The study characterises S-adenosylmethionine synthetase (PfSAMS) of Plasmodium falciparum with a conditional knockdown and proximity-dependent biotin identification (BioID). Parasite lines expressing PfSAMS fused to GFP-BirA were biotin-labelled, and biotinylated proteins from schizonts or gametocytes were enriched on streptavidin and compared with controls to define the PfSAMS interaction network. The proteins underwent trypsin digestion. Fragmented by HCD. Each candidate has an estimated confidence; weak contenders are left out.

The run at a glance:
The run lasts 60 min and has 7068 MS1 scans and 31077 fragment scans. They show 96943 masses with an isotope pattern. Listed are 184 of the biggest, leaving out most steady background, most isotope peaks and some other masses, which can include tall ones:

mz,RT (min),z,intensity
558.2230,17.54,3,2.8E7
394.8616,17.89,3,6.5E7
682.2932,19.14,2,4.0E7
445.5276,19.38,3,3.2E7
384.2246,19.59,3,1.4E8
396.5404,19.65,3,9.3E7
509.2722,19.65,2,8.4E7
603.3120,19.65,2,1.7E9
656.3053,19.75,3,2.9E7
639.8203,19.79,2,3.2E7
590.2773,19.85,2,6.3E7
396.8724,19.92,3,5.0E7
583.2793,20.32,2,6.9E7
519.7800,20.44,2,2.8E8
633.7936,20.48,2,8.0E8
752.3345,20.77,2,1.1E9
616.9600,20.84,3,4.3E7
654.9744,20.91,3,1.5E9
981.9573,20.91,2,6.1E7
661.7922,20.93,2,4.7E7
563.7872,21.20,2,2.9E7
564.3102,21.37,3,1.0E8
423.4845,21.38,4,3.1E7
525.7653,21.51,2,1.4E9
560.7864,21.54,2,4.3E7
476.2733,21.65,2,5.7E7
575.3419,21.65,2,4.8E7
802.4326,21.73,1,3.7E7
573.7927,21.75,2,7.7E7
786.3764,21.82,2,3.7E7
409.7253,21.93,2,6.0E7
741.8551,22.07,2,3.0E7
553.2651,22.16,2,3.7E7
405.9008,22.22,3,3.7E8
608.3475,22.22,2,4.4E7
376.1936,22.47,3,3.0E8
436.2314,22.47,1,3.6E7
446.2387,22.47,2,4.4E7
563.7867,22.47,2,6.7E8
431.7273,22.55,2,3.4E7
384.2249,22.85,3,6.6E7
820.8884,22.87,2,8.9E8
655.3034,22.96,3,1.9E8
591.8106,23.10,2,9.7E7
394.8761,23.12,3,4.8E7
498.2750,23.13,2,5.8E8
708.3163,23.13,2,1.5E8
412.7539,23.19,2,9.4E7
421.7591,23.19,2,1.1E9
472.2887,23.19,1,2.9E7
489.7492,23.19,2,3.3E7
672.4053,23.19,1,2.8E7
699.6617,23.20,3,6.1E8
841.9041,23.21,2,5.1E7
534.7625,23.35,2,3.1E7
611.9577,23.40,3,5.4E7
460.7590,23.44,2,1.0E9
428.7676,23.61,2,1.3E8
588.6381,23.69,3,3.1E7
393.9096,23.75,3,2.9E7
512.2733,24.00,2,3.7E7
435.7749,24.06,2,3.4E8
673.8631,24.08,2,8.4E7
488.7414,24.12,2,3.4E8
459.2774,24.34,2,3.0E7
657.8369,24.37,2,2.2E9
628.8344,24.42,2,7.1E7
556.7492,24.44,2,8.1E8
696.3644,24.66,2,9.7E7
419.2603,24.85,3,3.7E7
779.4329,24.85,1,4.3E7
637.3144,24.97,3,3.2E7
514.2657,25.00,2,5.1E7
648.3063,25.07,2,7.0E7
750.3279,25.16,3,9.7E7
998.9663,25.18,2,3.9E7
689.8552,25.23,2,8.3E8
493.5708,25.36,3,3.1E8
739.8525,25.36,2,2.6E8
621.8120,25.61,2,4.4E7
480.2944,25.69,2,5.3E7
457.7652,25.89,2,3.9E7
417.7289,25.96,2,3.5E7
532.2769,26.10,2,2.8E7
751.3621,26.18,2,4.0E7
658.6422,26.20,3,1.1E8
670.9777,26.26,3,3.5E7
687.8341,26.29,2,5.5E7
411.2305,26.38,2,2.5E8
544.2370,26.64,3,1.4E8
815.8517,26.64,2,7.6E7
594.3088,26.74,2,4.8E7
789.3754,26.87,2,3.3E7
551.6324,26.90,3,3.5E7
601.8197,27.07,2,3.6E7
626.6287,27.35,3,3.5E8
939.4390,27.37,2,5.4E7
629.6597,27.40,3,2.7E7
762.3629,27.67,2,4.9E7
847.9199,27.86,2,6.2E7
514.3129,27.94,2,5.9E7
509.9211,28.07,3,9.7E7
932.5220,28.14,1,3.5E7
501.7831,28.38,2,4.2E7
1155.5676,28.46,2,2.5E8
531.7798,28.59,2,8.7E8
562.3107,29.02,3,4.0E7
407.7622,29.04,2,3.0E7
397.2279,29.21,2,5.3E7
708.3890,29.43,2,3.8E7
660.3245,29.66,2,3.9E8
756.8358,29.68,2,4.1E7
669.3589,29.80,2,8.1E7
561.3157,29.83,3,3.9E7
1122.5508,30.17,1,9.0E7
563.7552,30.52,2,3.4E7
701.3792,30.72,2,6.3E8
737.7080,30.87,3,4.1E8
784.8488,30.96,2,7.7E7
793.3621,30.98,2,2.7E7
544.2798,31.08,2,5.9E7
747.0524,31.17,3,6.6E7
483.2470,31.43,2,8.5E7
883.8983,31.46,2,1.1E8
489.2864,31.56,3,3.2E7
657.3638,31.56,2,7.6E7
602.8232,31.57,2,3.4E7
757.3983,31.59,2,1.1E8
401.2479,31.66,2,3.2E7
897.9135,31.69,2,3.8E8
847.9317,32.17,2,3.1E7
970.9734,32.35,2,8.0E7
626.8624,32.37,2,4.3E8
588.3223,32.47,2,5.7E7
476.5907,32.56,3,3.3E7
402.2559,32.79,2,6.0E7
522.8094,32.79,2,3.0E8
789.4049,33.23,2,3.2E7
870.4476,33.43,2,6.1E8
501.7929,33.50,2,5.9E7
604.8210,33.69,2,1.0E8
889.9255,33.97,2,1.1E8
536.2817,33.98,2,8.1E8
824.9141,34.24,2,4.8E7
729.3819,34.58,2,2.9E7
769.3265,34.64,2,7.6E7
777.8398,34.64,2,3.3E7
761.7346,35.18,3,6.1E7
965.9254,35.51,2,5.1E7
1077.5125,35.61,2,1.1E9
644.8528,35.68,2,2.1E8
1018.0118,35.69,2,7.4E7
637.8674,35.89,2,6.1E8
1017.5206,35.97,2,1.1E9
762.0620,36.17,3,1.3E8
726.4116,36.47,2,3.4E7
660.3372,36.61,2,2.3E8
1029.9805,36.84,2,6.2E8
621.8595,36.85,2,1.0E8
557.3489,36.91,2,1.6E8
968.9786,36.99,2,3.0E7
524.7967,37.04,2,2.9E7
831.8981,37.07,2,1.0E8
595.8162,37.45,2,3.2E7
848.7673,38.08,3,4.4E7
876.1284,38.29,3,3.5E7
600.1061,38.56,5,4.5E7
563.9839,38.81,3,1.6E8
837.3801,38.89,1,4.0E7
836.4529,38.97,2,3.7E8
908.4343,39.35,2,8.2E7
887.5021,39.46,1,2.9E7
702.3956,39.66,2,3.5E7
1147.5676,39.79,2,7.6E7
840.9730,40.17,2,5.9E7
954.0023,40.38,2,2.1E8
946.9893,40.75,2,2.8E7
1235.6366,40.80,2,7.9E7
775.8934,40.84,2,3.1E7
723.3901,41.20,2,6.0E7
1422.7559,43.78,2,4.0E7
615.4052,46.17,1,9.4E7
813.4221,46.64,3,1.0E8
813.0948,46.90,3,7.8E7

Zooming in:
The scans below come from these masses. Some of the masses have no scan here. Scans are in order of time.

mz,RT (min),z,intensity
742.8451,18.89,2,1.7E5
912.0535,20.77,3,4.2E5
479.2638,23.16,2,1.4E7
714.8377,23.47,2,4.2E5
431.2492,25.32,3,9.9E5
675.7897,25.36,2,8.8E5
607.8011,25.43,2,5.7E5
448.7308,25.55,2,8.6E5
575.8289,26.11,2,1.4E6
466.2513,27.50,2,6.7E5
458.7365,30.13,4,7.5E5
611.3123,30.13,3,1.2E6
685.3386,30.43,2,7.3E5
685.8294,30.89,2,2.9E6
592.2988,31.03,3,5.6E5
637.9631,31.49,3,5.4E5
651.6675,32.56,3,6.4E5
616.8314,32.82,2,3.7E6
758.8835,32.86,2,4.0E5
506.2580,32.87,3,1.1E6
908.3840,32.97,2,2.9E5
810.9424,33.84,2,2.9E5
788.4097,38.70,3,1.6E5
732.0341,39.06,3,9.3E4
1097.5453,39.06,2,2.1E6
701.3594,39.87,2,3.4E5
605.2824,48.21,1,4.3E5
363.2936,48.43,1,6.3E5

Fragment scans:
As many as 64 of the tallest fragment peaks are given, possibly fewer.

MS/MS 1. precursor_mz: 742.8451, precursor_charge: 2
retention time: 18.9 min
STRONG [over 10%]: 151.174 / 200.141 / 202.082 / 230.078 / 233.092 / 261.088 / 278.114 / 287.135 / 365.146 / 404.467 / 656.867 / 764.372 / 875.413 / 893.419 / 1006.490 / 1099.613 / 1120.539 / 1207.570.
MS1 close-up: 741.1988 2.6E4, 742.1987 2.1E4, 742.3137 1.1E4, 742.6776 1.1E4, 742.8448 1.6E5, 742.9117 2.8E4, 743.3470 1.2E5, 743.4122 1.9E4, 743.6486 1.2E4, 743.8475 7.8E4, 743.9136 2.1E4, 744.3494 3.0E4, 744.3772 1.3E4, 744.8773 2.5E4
Peptide call: YNSNLEGNQGFNK, strong
Labelled peaks: internal NS at 202.08 | b2-NH3 at 261.09 | b2 at 278.11 | b3 at 365.15 | y7 at 764.37 | y8 at 893.42 | y9 at 1006.49 | y10 at 1120.54 | y11 at 1207.57

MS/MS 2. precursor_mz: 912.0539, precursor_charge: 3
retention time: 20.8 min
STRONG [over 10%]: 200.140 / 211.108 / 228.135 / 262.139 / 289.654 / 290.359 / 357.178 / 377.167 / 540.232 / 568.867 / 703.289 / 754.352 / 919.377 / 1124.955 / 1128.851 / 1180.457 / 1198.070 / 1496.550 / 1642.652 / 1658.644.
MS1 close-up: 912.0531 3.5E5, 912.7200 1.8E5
Peptide call: INEQPNEHIYSNTC[+57.0215]NDTYYDDK at M+1, strong
Labelled peaks: a2 at 200.14 | b2-NH3 at 211.11 | b2 at 228.14 | y2 at 262.14 | b3 at 357.18 | y3 at 377.17 | y4 at 540.23 | y5 at 703.29 | internal PNEHIY at 754.35 | y7 at 919.38 | y18(2+) at 1124.96 | y19-NH3(2+) at 1180.46 | y13 at 1658.64

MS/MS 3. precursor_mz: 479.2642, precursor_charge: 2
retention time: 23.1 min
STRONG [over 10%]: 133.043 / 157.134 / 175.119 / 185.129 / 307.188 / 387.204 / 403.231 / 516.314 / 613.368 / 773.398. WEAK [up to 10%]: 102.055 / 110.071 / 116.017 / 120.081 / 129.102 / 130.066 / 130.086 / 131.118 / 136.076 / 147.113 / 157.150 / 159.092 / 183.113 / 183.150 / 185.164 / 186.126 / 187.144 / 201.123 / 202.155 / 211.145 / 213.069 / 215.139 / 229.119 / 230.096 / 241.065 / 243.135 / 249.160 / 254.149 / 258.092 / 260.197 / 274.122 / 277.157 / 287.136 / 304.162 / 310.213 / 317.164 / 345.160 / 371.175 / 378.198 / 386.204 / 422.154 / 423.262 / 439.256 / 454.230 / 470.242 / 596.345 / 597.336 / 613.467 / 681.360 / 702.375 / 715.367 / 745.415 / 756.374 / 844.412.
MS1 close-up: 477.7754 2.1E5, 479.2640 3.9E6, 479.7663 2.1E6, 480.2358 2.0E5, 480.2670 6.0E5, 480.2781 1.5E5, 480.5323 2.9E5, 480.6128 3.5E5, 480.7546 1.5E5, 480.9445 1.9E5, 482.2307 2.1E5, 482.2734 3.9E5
Peptide call: ALC[+57.0215]PIVER, very strong
Labelled peaks: immonium E at 102.06 | immonium C(cam) at 133.04 | a2 at 157.13 | y1 at 175.12 | internal PI-CO at 183.15 | b2 at 185.13 | internal VE-CO at 201.12 | internal PI at 211.15 | internal VE at 229.12 | internal C[+57.0215]P-CO at 230.10 | internal C[+57.0215]P at 258.09 | internal LC[+57.0215] at 274.12 | y2-NH3 at 287.14 | y2 at 304.16 | y5(2+) at 307.19 | internal PIV at 310.21 | a3 at 317.16 | b3 at 345.16 | internal LC[+57.0215]P at 371.18 | y6-H2O(2+) at 378.20 | y3-NH3 at 386.20 | y6(2+) at 387.20 | y3 at 403.23 | internal PIVE at 439.26 | internal C[+57.0215]PIV at 470.24 | y4 at 516.31 | y5-NH3 at 596.35 | y5 at 613.37 | y6-NH3 at 756.37 | y6 at 773.40

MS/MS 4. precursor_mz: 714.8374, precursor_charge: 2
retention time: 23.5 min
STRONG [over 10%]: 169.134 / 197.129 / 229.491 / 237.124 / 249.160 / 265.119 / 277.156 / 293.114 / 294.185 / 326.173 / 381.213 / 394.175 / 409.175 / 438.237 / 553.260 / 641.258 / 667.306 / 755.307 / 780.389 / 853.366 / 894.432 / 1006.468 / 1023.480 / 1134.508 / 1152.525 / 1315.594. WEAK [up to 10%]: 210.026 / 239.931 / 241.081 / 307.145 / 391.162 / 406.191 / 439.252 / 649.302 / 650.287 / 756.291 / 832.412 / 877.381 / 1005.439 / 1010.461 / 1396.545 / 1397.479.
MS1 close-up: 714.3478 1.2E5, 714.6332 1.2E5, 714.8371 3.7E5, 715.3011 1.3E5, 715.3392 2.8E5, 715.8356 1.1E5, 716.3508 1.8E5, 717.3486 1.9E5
Peptide call: IYEENLNN[+0.9840]GSFK, very strong
Labelled peaks: a2 at 249.16 | internal YE-CO at 265.12 | b2 at 277.16 | internal YE at 293.11 | y2 at 294.19 | y3 at 381.21 | b3 at 406.19 | y4 at 438.24 | y5 at 553.26 | y6-H2O at 649.30 | y6-NH3 at 650.29 | y6 at 667.31 | y7 at 780.39 | y8 at 894.43 | y9 at 1023.48 | y10-H2O at 1134.51 | y10 at 1152.53 | y11 at 1315.59

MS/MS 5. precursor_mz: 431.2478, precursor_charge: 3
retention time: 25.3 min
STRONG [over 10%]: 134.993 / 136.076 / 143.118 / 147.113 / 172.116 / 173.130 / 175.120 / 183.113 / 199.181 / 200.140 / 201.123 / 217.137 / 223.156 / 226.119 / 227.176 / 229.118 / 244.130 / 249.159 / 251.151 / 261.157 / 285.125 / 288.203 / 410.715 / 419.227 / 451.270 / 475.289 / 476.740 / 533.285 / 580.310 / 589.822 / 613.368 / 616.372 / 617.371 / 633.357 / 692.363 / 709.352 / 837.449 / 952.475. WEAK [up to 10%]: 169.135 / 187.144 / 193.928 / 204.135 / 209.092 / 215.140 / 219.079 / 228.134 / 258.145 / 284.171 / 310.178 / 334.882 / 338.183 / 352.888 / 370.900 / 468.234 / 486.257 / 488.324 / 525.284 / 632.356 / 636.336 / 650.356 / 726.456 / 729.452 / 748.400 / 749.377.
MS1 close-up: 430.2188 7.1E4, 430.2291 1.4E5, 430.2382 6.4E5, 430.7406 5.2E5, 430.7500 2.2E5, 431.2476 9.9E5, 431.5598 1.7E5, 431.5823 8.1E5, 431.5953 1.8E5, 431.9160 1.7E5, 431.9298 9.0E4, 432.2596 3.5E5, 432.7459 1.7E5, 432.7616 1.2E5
Peptide call: ILLDKEEIYR, very strong
Labelled peaks: immonium Y at 136.08 | y1 at 175.12 | a2 at 199.18 | internal LD-CO at 201.12 | b2 at 227.18 | internal LD at 229.12 | internal DK at 244.13 | internal KE at 258.15 | y2 at 338.18 | y6-NH3(2+) at 410.72 | y6(2+) at 419.23 | y3 at 451.27 | y7(2+) at 476.74 | internal LDKE at 486.26 | y8(2+) at 533.29 | y4 at 580.31 | y9(2+) at 589.82 | y5 at 709.35 | y6 at 837.45 | y7 at 952.48

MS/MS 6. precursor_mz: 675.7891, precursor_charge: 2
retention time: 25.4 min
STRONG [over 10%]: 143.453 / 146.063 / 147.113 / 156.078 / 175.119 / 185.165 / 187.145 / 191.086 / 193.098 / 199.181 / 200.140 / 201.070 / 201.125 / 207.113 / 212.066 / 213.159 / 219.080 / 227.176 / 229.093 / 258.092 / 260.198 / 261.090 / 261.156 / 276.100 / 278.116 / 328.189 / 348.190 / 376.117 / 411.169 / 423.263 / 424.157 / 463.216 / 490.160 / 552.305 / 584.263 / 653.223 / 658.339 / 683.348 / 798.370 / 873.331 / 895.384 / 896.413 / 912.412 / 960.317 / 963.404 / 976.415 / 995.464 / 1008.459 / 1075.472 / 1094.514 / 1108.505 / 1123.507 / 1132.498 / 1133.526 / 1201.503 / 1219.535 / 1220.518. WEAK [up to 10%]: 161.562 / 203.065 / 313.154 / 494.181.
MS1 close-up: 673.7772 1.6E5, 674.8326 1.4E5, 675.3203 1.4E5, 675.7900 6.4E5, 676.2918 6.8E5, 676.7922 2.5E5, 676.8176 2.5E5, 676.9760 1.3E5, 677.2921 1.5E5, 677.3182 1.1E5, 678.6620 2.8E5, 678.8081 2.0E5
Peptide call: MSGYNDMEYIK, very strong
Labelled peaks: y1 at 147.11 | a2 at 191.09 | b2-H2O at 201.07 | b2 at 219.08 | b3-H2O at 258.09 | y2 at 260.20 | internal ME at 261.09 | b3 at 276.10 | internal YN at 278.12 | internal DME at 376.12 | y3 at 423.26 | internal MEY at 424.16 | internal NDME at 490.16 | y4 at 552.31 | y5 at 683.35 | y6 at 798.37 | y7-NH3 at 895.38 | y7 at 912.41 | y8 at 1075.47 | y9 at 1132.50 | y10-H2O at 1201.50 | y10 at 1219.54

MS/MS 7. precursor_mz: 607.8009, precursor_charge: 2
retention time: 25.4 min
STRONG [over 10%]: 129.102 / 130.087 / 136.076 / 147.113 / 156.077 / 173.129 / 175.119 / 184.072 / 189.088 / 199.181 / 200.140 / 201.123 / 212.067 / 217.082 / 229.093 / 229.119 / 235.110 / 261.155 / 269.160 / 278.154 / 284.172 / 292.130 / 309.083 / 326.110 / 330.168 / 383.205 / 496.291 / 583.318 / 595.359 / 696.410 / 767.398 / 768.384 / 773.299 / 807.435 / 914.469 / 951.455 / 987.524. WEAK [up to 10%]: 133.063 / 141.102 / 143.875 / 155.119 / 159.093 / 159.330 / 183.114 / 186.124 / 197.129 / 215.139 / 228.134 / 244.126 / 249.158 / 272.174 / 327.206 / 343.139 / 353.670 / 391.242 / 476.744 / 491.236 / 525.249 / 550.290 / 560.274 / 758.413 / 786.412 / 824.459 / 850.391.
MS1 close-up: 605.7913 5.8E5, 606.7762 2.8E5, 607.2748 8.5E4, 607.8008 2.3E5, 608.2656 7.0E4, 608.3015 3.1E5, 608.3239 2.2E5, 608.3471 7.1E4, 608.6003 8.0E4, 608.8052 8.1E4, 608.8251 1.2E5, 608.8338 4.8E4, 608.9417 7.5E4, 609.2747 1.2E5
Peptide call: NNNNYVLNIH, very strong
Labelled peaks: immonium Y at 136.08 | y1 at 156.08 | b2-NH3 at 212.07 | b2 at 229.09 | y2 at 269.16 | b3-NH3 at 326.11 | internal VLN at 327.21 | b3 at 343.14 | y3 at 383.21 | y4 at 496.29 | y5 at 595.36 | y6 at 758.41

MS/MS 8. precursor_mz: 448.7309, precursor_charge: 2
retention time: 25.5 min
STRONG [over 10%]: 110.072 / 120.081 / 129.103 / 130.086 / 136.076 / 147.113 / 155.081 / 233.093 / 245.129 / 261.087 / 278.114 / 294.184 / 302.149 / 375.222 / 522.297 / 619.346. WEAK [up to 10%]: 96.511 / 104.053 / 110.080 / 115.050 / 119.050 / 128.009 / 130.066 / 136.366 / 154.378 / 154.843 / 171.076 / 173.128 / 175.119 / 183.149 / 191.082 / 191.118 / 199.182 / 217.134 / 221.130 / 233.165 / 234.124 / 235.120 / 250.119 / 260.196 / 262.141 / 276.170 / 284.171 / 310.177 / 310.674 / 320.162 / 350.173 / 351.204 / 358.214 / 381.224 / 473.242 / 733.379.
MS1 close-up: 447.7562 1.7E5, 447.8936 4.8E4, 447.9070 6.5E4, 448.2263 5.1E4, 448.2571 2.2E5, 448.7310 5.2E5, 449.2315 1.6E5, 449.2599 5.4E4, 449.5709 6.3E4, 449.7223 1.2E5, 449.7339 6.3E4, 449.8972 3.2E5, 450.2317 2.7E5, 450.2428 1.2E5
Peptide call: YNPFLDK, very strong
Labelled peaks: immonium F at 120.08 | y1-H2O at 129.10 | y1-NH3 at 130.09 | immonium Y at 136.08 | y1 at 147.11 | internal PF-CO at 217.13 | internal PF at 245.13 | a2 at 250.12 | b2-NH3 at 261.09 | y2 at 262.14 | b2 at 278.11 | y5(2+) at 310.18 | internal PFL at 358.21 | y3 at 375.22 | internal PFLD at 473.24 | y4 at 522.30 | y5 at 619.35

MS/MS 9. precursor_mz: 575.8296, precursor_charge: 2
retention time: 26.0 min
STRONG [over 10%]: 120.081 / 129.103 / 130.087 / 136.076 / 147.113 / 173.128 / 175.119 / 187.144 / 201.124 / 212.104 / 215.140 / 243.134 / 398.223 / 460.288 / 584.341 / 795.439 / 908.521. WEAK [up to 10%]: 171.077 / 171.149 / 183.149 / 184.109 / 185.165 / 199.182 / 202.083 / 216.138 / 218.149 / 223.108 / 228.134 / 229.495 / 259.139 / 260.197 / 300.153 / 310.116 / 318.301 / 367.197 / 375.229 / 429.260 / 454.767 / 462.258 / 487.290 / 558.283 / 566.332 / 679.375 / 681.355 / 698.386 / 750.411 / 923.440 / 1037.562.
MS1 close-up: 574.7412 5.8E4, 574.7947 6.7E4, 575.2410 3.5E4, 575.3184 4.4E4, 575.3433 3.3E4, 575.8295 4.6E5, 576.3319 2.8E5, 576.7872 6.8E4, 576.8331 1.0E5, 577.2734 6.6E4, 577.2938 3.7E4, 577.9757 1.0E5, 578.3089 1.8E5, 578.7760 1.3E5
Peptide call: IELPNPPTAAK, very strong
Labelled peaks: y1-H2O at 129.10 | y1-NH3 at 130.09 | y1 at 147.11 | internal PN-CO at 184.11 | y2-NH3 at 201.12 | internal PN at 212.10 | a2 at 215.14 | y2 at 218.15 | b2 at 243.13 | internal PPTA at 367.20 | y8(2+) at 398.22 | y9(2+) at 454.77 | y5 at 487.29 | y6-H2O at 566.33 | y6 at 584.34 | y7-NH3 at 681.36 | y7 at 698.39 | y8 at 795.44 | y9 at 908.52 | y10 at 1037.56

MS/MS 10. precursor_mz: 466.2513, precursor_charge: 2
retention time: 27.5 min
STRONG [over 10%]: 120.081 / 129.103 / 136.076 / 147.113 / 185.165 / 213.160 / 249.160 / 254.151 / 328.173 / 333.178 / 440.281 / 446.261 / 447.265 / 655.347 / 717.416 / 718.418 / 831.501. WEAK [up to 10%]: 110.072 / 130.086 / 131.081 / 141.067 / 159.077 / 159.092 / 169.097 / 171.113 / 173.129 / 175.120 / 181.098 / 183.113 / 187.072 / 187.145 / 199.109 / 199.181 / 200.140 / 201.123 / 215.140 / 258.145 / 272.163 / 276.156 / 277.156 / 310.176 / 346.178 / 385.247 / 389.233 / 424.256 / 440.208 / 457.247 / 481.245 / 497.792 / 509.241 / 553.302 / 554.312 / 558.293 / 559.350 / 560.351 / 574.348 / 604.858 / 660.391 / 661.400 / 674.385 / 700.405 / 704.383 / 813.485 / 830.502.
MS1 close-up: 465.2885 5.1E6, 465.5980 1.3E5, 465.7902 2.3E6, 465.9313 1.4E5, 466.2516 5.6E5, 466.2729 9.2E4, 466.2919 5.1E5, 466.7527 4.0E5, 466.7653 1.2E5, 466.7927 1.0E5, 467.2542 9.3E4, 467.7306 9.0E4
Peptide call: YIPTFYK, strong
Labelled peaks: immonium F at 120.08 | y1-H2O at 129.10 | y1-NH3 at 130.09 | immonium Y at 136.08 | y1 at 147.11 | a2 at 249.16 | b2 at 277.16 | y2 at 310.18 | y5(2+) at 328.17 | internal PTF at 346.18 | y3 at 457.25 | internal PTFY at 509.24 | y4 at 558.29 | y5 at 655.35
Looks chimeric with: VLGTILGEK/2 at m/z 465.29, with b2 at 213.16 | y2 at 276.16 | y3 at 333.18 | y4 at 446.26 | y5 at 559.35 | y6 at 660.39 | y7 at 717.42 | y8 at 830.50

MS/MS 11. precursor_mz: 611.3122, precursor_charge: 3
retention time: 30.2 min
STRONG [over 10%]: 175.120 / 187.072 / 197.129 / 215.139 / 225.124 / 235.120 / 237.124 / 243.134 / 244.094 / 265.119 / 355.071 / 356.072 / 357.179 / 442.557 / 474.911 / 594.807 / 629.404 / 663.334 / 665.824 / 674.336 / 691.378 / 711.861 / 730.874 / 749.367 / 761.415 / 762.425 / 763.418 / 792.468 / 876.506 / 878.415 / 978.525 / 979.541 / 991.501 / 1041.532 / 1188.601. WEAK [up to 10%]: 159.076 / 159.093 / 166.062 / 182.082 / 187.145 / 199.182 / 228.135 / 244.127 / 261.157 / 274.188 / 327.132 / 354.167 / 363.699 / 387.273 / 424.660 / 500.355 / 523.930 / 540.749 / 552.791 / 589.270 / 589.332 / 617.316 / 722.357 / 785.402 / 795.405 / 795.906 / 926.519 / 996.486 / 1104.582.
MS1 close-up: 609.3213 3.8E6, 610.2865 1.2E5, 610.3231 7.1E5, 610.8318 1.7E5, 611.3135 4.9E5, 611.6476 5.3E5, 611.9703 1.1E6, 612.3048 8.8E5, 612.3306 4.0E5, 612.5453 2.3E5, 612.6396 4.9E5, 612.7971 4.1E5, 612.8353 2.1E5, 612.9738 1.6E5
Peptide call: ELEINEILEHHDVNK, very strong
Labelled peaks: a2 at 215.14 | b2-H2O at 225.12 | b2 at 243.13 | y2-NH3 at 244.13 | y2 at 261.16 | b3-H2O at 354.17 | internal EIN at 357.18 | y9(2+) at 552.79 | y10(2+) at 617.32 | y11-NH3(2+) at 665.82 | y11(2+) at 674.34 | y12-NH3(2+) at 722.36 | y12(2+) at 730.87 | y6 at 749.37 | y13(2+) at 795.41 | y13(2+) 13C at 795.91 | y7 at 878.42 | y8 at 991.50 | y9 at 1104.58

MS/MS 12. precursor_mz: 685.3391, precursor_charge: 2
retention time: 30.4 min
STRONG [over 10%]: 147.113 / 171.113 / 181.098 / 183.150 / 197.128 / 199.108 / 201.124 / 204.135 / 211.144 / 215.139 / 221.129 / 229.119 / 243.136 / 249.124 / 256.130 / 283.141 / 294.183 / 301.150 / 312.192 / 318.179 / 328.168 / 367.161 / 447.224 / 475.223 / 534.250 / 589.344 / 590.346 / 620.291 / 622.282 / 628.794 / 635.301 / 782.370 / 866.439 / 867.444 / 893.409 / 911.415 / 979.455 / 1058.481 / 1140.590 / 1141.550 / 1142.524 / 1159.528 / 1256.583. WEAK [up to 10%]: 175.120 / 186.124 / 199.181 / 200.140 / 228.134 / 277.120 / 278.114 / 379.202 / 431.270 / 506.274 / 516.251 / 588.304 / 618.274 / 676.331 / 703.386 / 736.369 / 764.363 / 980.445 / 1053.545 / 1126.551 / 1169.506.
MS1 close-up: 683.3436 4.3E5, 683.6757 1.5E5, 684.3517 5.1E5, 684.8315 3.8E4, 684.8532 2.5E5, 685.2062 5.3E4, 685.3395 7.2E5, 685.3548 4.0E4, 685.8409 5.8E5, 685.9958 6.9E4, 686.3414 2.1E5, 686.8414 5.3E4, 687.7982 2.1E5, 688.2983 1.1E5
Peptide call: LPTFEFTSENGK, very strong
Labelled peaks: y1 at 147.11 | internal PT-CO at 171.11 | internal PT-H2O at 181.10 | a2 at 183.15 | y2-H2O at 186.12 | internal PT at 199.11 | y2 at 204.14 | b2 at 211.14 | internal TF-CO at 221.13 | internal TF at 249.12 | internal FE at 277.12 | b3-H2O at 294.18 | y3-NH3 at 301.15 | b3 at 312.19 | y3 at 318.18 | y4 at 447.22 | internal PTFE at 475.22 | y5 at 534.25 | b5 at 588.30 | y6-NH3 at 618.27 | y11(2+) at 628.79 | y6 at 635.30 | precursor-H2O(2+) at 676.33 | y7-H2O at 764.36 | y7 at 782.37 | y8-H2O at 893.41 | y8 at 911.42 | y9 at 1058.48 | y10 at 1159.53 | y11 at 1256.58

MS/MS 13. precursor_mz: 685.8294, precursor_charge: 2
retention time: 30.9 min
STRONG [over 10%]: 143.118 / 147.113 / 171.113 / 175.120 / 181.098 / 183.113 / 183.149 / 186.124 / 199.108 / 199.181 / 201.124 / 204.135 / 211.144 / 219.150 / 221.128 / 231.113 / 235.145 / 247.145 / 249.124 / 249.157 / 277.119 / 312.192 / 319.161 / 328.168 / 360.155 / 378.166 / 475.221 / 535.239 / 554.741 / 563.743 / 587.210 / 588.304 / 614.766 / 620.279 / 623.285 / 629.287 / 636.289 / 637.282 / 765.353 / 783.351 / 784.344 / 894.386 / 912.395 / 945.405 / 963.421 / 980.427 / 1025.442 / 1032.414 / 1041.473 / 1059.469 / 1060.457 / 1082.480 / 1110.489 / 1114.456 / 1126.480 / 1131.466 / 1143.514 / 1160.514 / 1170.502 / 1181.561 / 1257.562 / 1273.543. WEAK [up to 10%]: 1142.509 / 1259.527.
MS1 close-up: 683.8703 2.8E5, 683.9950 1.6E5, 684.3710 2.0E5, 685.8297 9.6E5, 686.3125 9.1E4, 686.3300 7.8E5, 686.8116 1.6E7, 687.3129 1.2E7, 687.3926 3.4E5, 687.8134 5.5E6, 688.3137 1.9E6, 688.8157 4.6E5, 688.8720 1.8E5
Relative to scan 12, the neutral mass is about 0.98 Da heavier. Recurring here: that scan's b2, b3, b5, y1 and y2. Moved by the same mass: scan 12's y3 to 319.16, y5 to 535.24, y6 to 636.29, y7 to 783.35, y8 to 912.40.
Peptide call: LPTFEFTSEN[+0.9840]GK, very strong
Labelled peaks: y1 at 147.11 | internal PT-CO at 171.11 | internal PT-H2O at 181.10 | a2 at 183.15 | y2-H2O at 186.12 | internal PT at 199.11 | y2 at 204.14 | b2 at 211.14 | internal TF-CO at 221.13 | internal TF-H2O at 231.11 | internal TF at 249.12 | internal FE at 277.12 | b3 at 312.19 | y3 at 319.16 | internal TFE-H2O at 360.16 | internal TFE at 378.17 | internal PTFE at 475.22 | y5 at 535.24 | b5 at 588.30 | y11-H2O(2+) at 620.28 | y11(2+) at 629.29 | y6 at 636.29 | y7 at 783.35 | y8-H2O at 894.39 | y8 at 912.40 | y9 at 1059.47 | y10-H2O at 1142.51 | y10-H2O 13C at 1143.51 | y10 at 1160.51 | y11 at 1257.56

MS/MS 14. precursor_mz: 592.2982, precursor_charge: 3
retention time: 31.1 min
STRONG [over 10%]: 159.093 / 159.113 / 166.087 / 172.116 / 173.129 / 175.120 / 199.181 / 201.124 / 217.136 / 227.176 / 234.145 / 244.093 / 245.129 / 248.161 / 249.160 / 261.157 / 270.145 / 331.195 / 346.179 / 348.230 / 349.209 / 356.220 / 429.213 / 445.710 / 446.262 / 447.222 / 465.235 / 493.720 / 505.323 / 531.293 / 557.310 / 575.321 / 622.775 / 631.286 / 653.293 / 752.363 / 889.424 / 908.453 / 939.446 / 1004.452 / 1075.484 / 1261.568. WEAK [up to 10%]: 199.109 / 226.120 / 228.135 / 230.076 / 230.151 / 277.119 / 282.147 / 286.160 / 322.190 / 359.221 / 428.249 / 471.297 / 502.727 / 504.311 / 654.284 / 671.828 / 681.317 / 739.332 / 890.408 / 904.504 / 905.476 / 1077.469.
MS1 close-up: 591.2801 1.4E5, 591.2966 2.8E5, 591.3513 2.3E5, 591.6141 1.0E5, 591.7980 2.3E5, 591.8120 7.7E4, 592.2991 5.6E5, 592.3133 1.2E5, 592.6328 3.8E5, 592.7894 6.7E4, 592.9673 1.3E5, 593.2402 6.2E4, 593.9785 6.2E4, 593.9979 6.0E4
Peptide call: ILSTVWAN[+0.9840]HVSDEFR, strong
Labelled peaks: immonium W at 159.09 | y1 at 175.12 | a2 at 199.18 | y3(2+) at 226.12 | b2 at 227.18 | y2 at 322.19 | y8-H2O(2+) at 493.72 | y8(2+) at 502.73 | y10-NH3(2+) at 622.78 | y10(2+) at 631.29 | y5 at 653.29 | y6 at 752.36 | y7 at 889.42 | y8 at 1004.45 | y9 at 1075.48 | y10 at 1261.57

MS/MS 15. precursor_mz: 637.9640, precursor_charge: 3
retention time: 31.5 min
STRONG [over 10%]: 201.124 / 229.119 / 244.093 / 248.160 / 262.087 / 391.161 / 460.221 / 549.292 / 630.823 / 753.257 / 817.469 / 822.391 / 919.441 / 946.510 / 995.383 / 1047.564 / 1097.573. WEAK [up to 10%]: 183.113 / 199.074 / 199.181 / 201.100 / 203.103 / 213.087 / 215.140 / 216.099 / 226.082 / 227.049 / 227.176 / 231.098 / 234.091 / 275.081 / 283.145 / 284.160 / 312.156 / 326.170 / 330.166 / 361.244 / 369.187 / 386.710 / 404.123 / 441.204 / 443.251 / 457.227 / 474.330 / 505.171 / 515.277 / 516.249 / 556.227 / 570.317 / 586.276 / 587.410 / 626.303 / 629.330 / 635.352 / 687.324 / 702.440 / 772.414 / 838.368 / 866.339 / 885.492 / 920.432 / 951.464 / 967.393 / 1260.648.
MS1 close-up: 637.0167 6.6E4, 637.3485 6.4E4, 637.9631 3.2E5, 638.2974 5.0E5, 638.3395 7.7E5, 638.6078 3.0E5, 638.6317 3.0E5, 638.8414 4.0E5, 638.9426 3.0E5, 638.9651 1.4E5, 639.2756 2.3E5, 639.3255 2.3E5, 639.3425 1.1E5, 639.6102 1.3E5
Peptide call: TC[+57.0215]NEFYPDLHFNNIK, very strong
Labelled peaks: a2 at 234.09 | b2 at 262.09 | y6(2+) at 386.71 | y7(2+) at 443.25 | b4 at 505.17 | y9(2+) at 549.29 | y10(2+) at 630.82 | y5 at 635.35 | y6 at 772.41 | y7 at 885.49 | y9 at 1097.57 | y10 at 1260.65
Looks chimeric with: DLTEDDLLITK/2 at m/z 638.34, with b2 at 229.12 | y2 at 248.16 | b3 at 330.17 | y3 at 361.24 | y4 at 474.33 | y5 at 587.41 | y6 at 702.44 | y7 at 817.47 | y8 at 946.51 | y9 at 1047.56

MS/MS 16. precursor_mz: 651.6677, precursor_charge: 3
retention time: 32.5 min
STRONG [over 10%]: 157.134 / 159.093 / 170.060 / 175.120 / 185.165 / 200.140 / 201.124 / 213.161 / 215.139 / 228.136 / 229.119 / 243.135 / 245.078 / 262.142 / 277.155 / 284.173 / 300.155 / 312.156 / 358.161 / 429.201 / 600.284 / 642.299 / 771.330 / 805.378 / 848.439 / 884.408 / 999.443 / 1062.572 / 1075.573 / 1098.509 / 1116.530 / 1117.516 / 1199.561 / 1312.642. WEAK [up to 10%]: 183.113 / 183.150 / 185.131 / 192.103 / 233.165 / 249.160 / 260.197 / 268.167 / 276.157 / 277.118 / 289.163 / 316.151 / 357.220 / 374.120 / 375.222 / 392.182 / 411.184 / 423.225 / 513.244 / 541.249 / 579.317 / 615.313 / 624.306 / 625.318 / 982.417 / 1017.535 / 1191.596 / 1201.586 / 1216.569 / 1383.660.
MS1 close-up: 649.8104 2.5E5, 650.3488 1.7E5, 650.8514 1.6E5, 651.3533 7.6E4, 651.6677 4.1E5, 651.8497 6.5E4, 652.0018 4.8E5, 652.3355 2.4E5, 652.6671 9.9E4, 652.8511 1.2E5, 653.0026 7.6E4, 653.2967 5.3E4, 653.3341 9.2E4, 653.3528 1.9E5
Peptide call: VIEDIALTVDIEENDHK, very strong
Labelled peaks: a2 at 185.17 | b2 at 213.16 | y2 at 284.17 | internal DIA at 300.16 | internal TVD at 316.15 | internal IED at 358.16 | internal EDIA at 429.20 | y4 at 513.24 | y9-NH3(2+) at 541.25 | y10(2+) at 600.28 | y6 at 771.33 | y7 at 884.41 | y8-NH3 at 982.42 | y8 at 999.44 | y9 at 1098.51 | y10 at 1199.56 | y11 at 1312.64

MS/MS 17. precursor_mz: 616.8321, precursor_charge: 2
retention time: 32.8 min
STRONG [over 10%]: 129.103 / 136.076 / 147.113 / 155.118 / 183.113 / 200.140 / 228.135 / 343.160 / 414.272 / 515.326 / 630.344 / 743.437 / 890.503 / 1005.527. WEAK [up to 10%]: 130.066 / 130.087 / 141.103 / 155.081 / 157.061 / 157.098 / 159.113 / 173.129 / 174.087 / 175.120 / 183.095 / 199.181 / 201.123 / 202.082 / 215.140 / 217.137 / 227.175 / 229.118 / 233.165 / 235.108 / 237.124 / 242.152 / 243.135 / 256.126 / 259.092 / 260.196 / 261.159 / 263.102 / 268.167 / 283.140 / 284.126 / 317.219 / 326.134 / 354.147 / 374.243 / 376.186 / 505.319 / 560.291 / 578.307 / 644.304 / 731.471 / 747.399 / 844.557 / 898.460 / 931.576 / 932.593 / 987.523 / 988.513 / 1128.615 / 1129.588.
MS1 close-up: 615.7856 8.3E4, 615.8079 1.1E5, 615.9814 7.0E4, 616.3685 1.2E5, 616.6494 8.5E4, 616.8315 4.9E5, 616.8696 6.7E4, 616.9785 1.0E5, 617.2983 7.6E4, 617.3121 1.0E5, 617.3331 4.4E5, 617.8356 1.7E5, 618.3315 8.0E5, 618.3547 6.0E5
Peptide call: NIDFIDTPGLK, very strong
Labelled peaks: y1-H2O at 129.10 | y1-NH3 at 130.09 | y1 at 147.11 | internal PG at 155.08 | a2 at 200.14 | internal ID-CO at 201.12 | b2 at 228.14 | internal ID at 229.12 | internal FI-CO at 233.17 | internal DF-CO at 235.11 | y2 at 260.20 | internal FI at 261.16 | internal DF at 263.10 | internal PGL at 268.17 | y3 at 317.22 | b3-NH3 at 326.13 | b3 at 343.16 | internal IDF at 376.19 | y4 at 414.27 | y5 at 515.33 | y6 at 630.34 | y7 at 743.44 | y8 at 890.50 | y9-H2O at 987.52 | y9-NH3 at 988.51 | y9 at 1005.53

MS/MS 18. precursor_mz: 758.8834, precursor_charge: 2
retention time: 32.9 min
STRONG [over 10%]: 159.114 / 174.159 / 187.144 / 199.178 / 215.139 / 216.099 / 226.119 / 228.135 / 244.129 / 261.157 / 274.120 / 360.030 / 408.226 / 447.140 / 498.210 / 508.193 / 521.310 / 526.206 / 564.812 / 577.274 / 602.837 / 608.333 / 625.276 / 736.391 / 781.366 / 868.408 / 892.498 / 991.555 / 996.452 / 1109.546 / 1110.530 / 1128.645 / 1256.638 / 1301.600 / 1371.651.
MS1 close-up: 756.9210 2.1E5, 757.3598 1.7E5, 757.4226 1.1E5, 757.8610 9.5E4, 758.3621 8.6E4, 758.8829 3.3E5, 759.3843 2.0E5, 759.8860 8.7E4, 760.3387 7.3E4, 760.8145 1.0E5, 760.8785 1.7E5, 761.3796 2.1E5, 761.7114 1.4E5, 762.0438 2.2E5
Peptide call: DWSHVGVSQLFNK, very strong
Labelled peaks: internal SQ at 216.10 | y2-NH3 at 244.13 | y2 at 261.16 | a2 at 274.12 | y3 at 408.23 | a4 at 498.21 | b4-H2O at 508.19 | y4 at 521.31 | b4 at 526.21 | y10(2+) at 564.81 | y11(2+) at 608.33 | b5 at 625.28 | y6 at 736.39 | b7 at 781.37 | b8 at 868.41 | y8 at 892.50 | y9 at 991.56 | b9 at 996.45 | b10 at 1109.55

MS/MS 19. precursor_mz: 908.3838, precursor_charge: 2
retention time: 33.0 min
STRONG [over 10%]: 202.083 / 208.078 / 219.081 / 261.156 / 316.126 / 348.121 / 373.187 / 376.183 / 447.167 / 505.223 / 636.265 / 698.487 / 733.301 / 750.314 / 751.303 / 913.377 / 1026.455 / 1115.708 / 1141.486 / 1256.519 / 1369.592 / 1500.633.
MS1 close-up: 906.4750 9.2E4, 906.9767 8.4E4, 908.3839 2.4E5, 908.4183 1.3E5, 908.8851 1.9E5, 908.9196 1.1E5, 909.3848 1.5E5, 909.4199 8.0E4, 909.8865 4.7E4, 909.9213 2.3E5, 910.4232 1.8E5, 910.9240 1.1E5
Peptide call: NSNMLDDLYNMEDNK, very strong
Labelled peaks: b2 at 202.08 | y2 at 261.16 | b3 at 316.13 | y3 at 376.18 | b4 at 447.17 | y4 at 505.22 | y5 at 636.27 | y6 at 750.31 | y7 at 913.38 | y8 at 1026.46 | y9 at 1141.49 | y10 at 1256.52 | y11 at 1369.59 | y12 at 1500.63

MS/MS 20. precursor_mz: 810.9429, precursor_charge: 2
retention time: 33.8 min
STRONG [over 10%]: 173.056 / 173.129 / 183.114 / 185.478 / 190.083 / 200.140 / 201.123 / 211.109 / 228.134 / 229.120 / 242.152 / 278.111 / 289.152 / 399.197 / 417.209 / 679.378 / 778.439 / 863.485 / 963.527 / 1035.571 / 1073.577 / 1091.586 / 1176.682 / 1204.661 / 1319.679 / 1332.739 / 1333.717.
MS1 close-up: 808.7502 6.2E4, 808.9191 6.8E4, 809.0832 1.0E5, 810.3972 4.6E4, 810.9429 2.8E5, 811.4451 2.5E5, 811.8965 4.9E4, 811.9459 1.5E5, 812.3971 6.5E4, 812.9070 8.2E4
Peptide call: EVISIHVGQAGIQVGN, very strong
Labelled peaks: y2-NH3 at 173.06 | y2 at 190.08 | internal QV-CO at 200.14 | a2 at 201.12 | b2-H2O at 211.11 | internal QV at 228.13 | b2 at 229.12 | internal IQ at 242.15 | y3 at 289.15 | y4-H2O at 399.20 | y4 at 417.21 | b6 at 679.38 | b7 at 778.44 | b9 at 963.53 | b11-H2O at 1073.58 | b11 at 1091.59 | a12 at 1176.68 | b12 at 1204.66 | b13 at 1332.74

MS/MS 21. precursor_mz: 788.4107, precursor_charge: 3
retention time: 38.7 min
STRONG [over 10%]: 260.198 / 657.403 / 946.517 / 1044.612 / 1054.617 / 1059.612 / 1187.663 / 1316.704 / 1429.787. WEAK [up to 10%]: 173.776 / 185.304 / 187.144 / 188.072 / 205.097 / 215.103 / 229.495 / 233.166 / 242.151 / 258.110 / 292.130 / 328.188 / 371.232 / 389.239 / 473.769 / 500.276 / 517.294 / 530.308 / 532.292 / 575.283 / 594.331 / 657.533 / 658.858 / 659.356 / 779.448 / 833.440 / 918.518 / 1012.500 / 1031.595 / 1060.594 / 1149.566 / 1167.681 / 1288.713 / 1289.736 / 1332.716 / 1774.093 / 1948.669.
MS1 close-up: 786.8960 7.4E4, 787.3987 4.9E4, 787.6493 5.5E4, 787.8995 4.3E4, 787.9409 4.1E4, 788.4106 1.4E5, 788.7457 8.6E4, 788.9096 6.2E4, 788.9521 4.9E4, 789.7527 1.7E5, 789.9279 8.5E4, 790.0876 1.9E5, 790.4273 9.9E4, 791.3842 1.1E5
Peptide call: YVNFC[+57.0215]HIIEQLDILDSQKK, strong
Labelled peaks: y8(2+) at 473.77 | y9(2+) at 530.31 | y10(2+) at 594.33 | y11(2+) at 658.86 | y11(2+) 13C at 659.36 | y8 at 946.52 | y9 at 1059.61 | y10 at 1187.66 | y11 at 1316.70 | y12 at 1429.79

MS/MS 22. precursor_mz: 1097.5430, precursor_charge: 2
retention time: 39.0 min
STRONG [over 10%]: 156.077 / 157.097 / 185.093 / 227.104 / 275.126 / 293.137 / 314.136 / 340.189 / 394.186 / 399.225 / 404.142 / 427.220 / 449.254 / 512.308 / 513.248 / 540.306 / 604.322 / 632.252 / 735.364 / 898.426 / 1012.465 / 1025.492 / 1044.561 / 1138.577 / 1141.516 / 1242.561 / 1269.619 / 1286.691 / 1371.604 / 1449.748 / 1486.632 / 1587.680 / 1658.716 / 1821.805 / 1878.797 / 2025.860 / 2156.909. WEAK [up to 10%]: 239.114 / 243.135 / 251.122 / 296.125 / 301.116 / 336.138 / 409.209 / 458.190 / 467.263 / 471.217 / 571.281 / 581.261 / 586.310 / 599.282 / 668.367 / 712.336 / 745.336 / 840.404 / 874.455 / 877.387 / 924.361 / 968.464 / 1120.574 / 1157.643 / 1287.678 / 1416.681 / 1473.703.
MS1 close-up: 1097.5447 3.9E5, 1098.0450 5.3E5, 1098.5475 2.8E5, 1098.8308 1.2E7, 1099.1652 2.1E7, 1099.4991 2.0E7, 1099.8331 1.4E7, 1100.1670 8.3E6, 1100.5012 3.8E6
Peptide call: SSNDLDIYEIGLNEELLEK, strong
Labelled peaks: b4 at 404.14 | b6 at 632.25 | b7 at 745.34 | y7 at 874.46 | y9 at 1044.56 | y10 at 1157.64 | y11 at 1286.69 | b13-H2O at 1416.68 | y12 at 1449.75

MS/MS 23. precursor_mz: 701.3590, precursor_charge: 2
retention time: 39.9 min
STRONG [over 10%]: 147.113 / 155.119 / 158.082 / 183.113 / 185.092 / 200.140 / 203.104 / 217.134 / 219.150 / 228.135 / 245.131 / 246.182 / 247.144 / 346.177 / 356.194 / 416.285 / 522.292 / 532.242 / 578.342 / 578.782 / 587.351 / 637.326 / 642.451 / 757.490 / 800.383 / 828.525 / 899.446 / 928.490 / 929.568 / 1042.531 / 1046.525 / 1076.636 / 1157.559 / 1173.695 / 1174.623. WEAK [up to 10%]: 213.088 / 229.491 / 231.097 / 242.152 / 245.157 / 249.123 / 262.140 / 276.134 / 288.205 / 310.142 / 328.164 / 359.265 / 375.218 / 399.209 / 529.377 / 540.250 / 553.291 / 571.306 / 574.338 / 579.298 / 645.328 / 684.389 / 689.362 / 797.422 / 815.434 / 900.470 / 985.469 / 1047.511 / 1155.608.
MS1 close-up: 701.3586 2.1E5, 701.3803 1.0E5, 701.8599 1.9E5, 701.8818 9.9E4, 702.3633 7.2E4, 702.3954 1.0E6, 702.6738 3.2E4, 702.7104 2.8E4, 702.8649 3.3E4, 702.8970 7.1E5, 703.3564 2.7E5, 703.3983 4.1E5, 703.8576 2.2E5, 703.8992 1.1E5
Peptide call: NIQFVYDFLDK, very strong
Labelled peaks: y1 at 147.11 | a2 at 200.14 | b2 at 228.14 | y2 at 262.14 | b3 at 356.19 | y4 at 522.29 | y9-H2O(2+) at 578.78 | y5 at 637.33 | y6 at 800.38 | y7 at 899.45 | y8 at 1046.53 | y9-NH3 at 1157.56

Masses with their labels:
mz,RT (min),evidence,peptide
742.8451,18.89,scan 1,YNSNLEGNQGFNK
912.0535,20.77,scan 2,INEQPNEHIYSNTC[+57.0215]NDTYYDDK at M+1
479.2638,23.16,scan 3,ALC[+57.0215]PIVER
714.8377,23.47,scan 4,IYEENLNN[+0.9840]GSFK
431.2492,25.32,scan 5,ILLDKEEIYR
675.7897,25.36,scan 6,MSGYNDMEYIK
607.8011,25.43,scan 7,NNNNYVLNIH
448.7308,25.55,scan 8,YNPFLDK
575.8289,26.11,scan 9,IELPNPPTAAK
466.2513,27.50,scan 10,YIPTFYK
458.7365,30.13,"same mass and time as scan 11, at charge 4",ELEINEILEHHDVNK
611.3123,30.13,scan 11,ELEINEILEHHDVNK
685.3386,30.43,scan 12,LPTFEFTSENGK
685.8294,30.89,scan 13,LPTFEFTSEN[+0.9840]GK
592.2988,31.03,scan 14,ILSTVWAN[+0.9840]HVSDEFR
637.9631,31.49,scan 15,TC[+57.0215]NEFYPDLHFNNIK
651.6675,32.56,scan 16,VIEDIALTVDIEENDHK
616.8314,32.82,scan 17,NIDFIDTPGLK
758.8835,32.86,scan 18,DWSHVGVSQLFNK
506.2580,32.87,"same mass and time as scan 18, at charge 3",DWSHVGVSQLFNK
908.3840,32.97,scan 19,NSNMLDDLYNMEDNK
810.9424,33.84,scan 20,EVISIHVGQAGIQVGN
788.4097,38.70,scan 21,YVNFC[+57.0215]HIIEQLDILDSQKK
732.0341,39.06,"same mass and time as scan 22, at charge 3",SSNDLDIYEIGLNEELLEK
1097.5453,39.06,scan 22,SSNDLDIYEIGLNEELLEK
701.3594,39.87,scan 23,NIQFVYDFLDK
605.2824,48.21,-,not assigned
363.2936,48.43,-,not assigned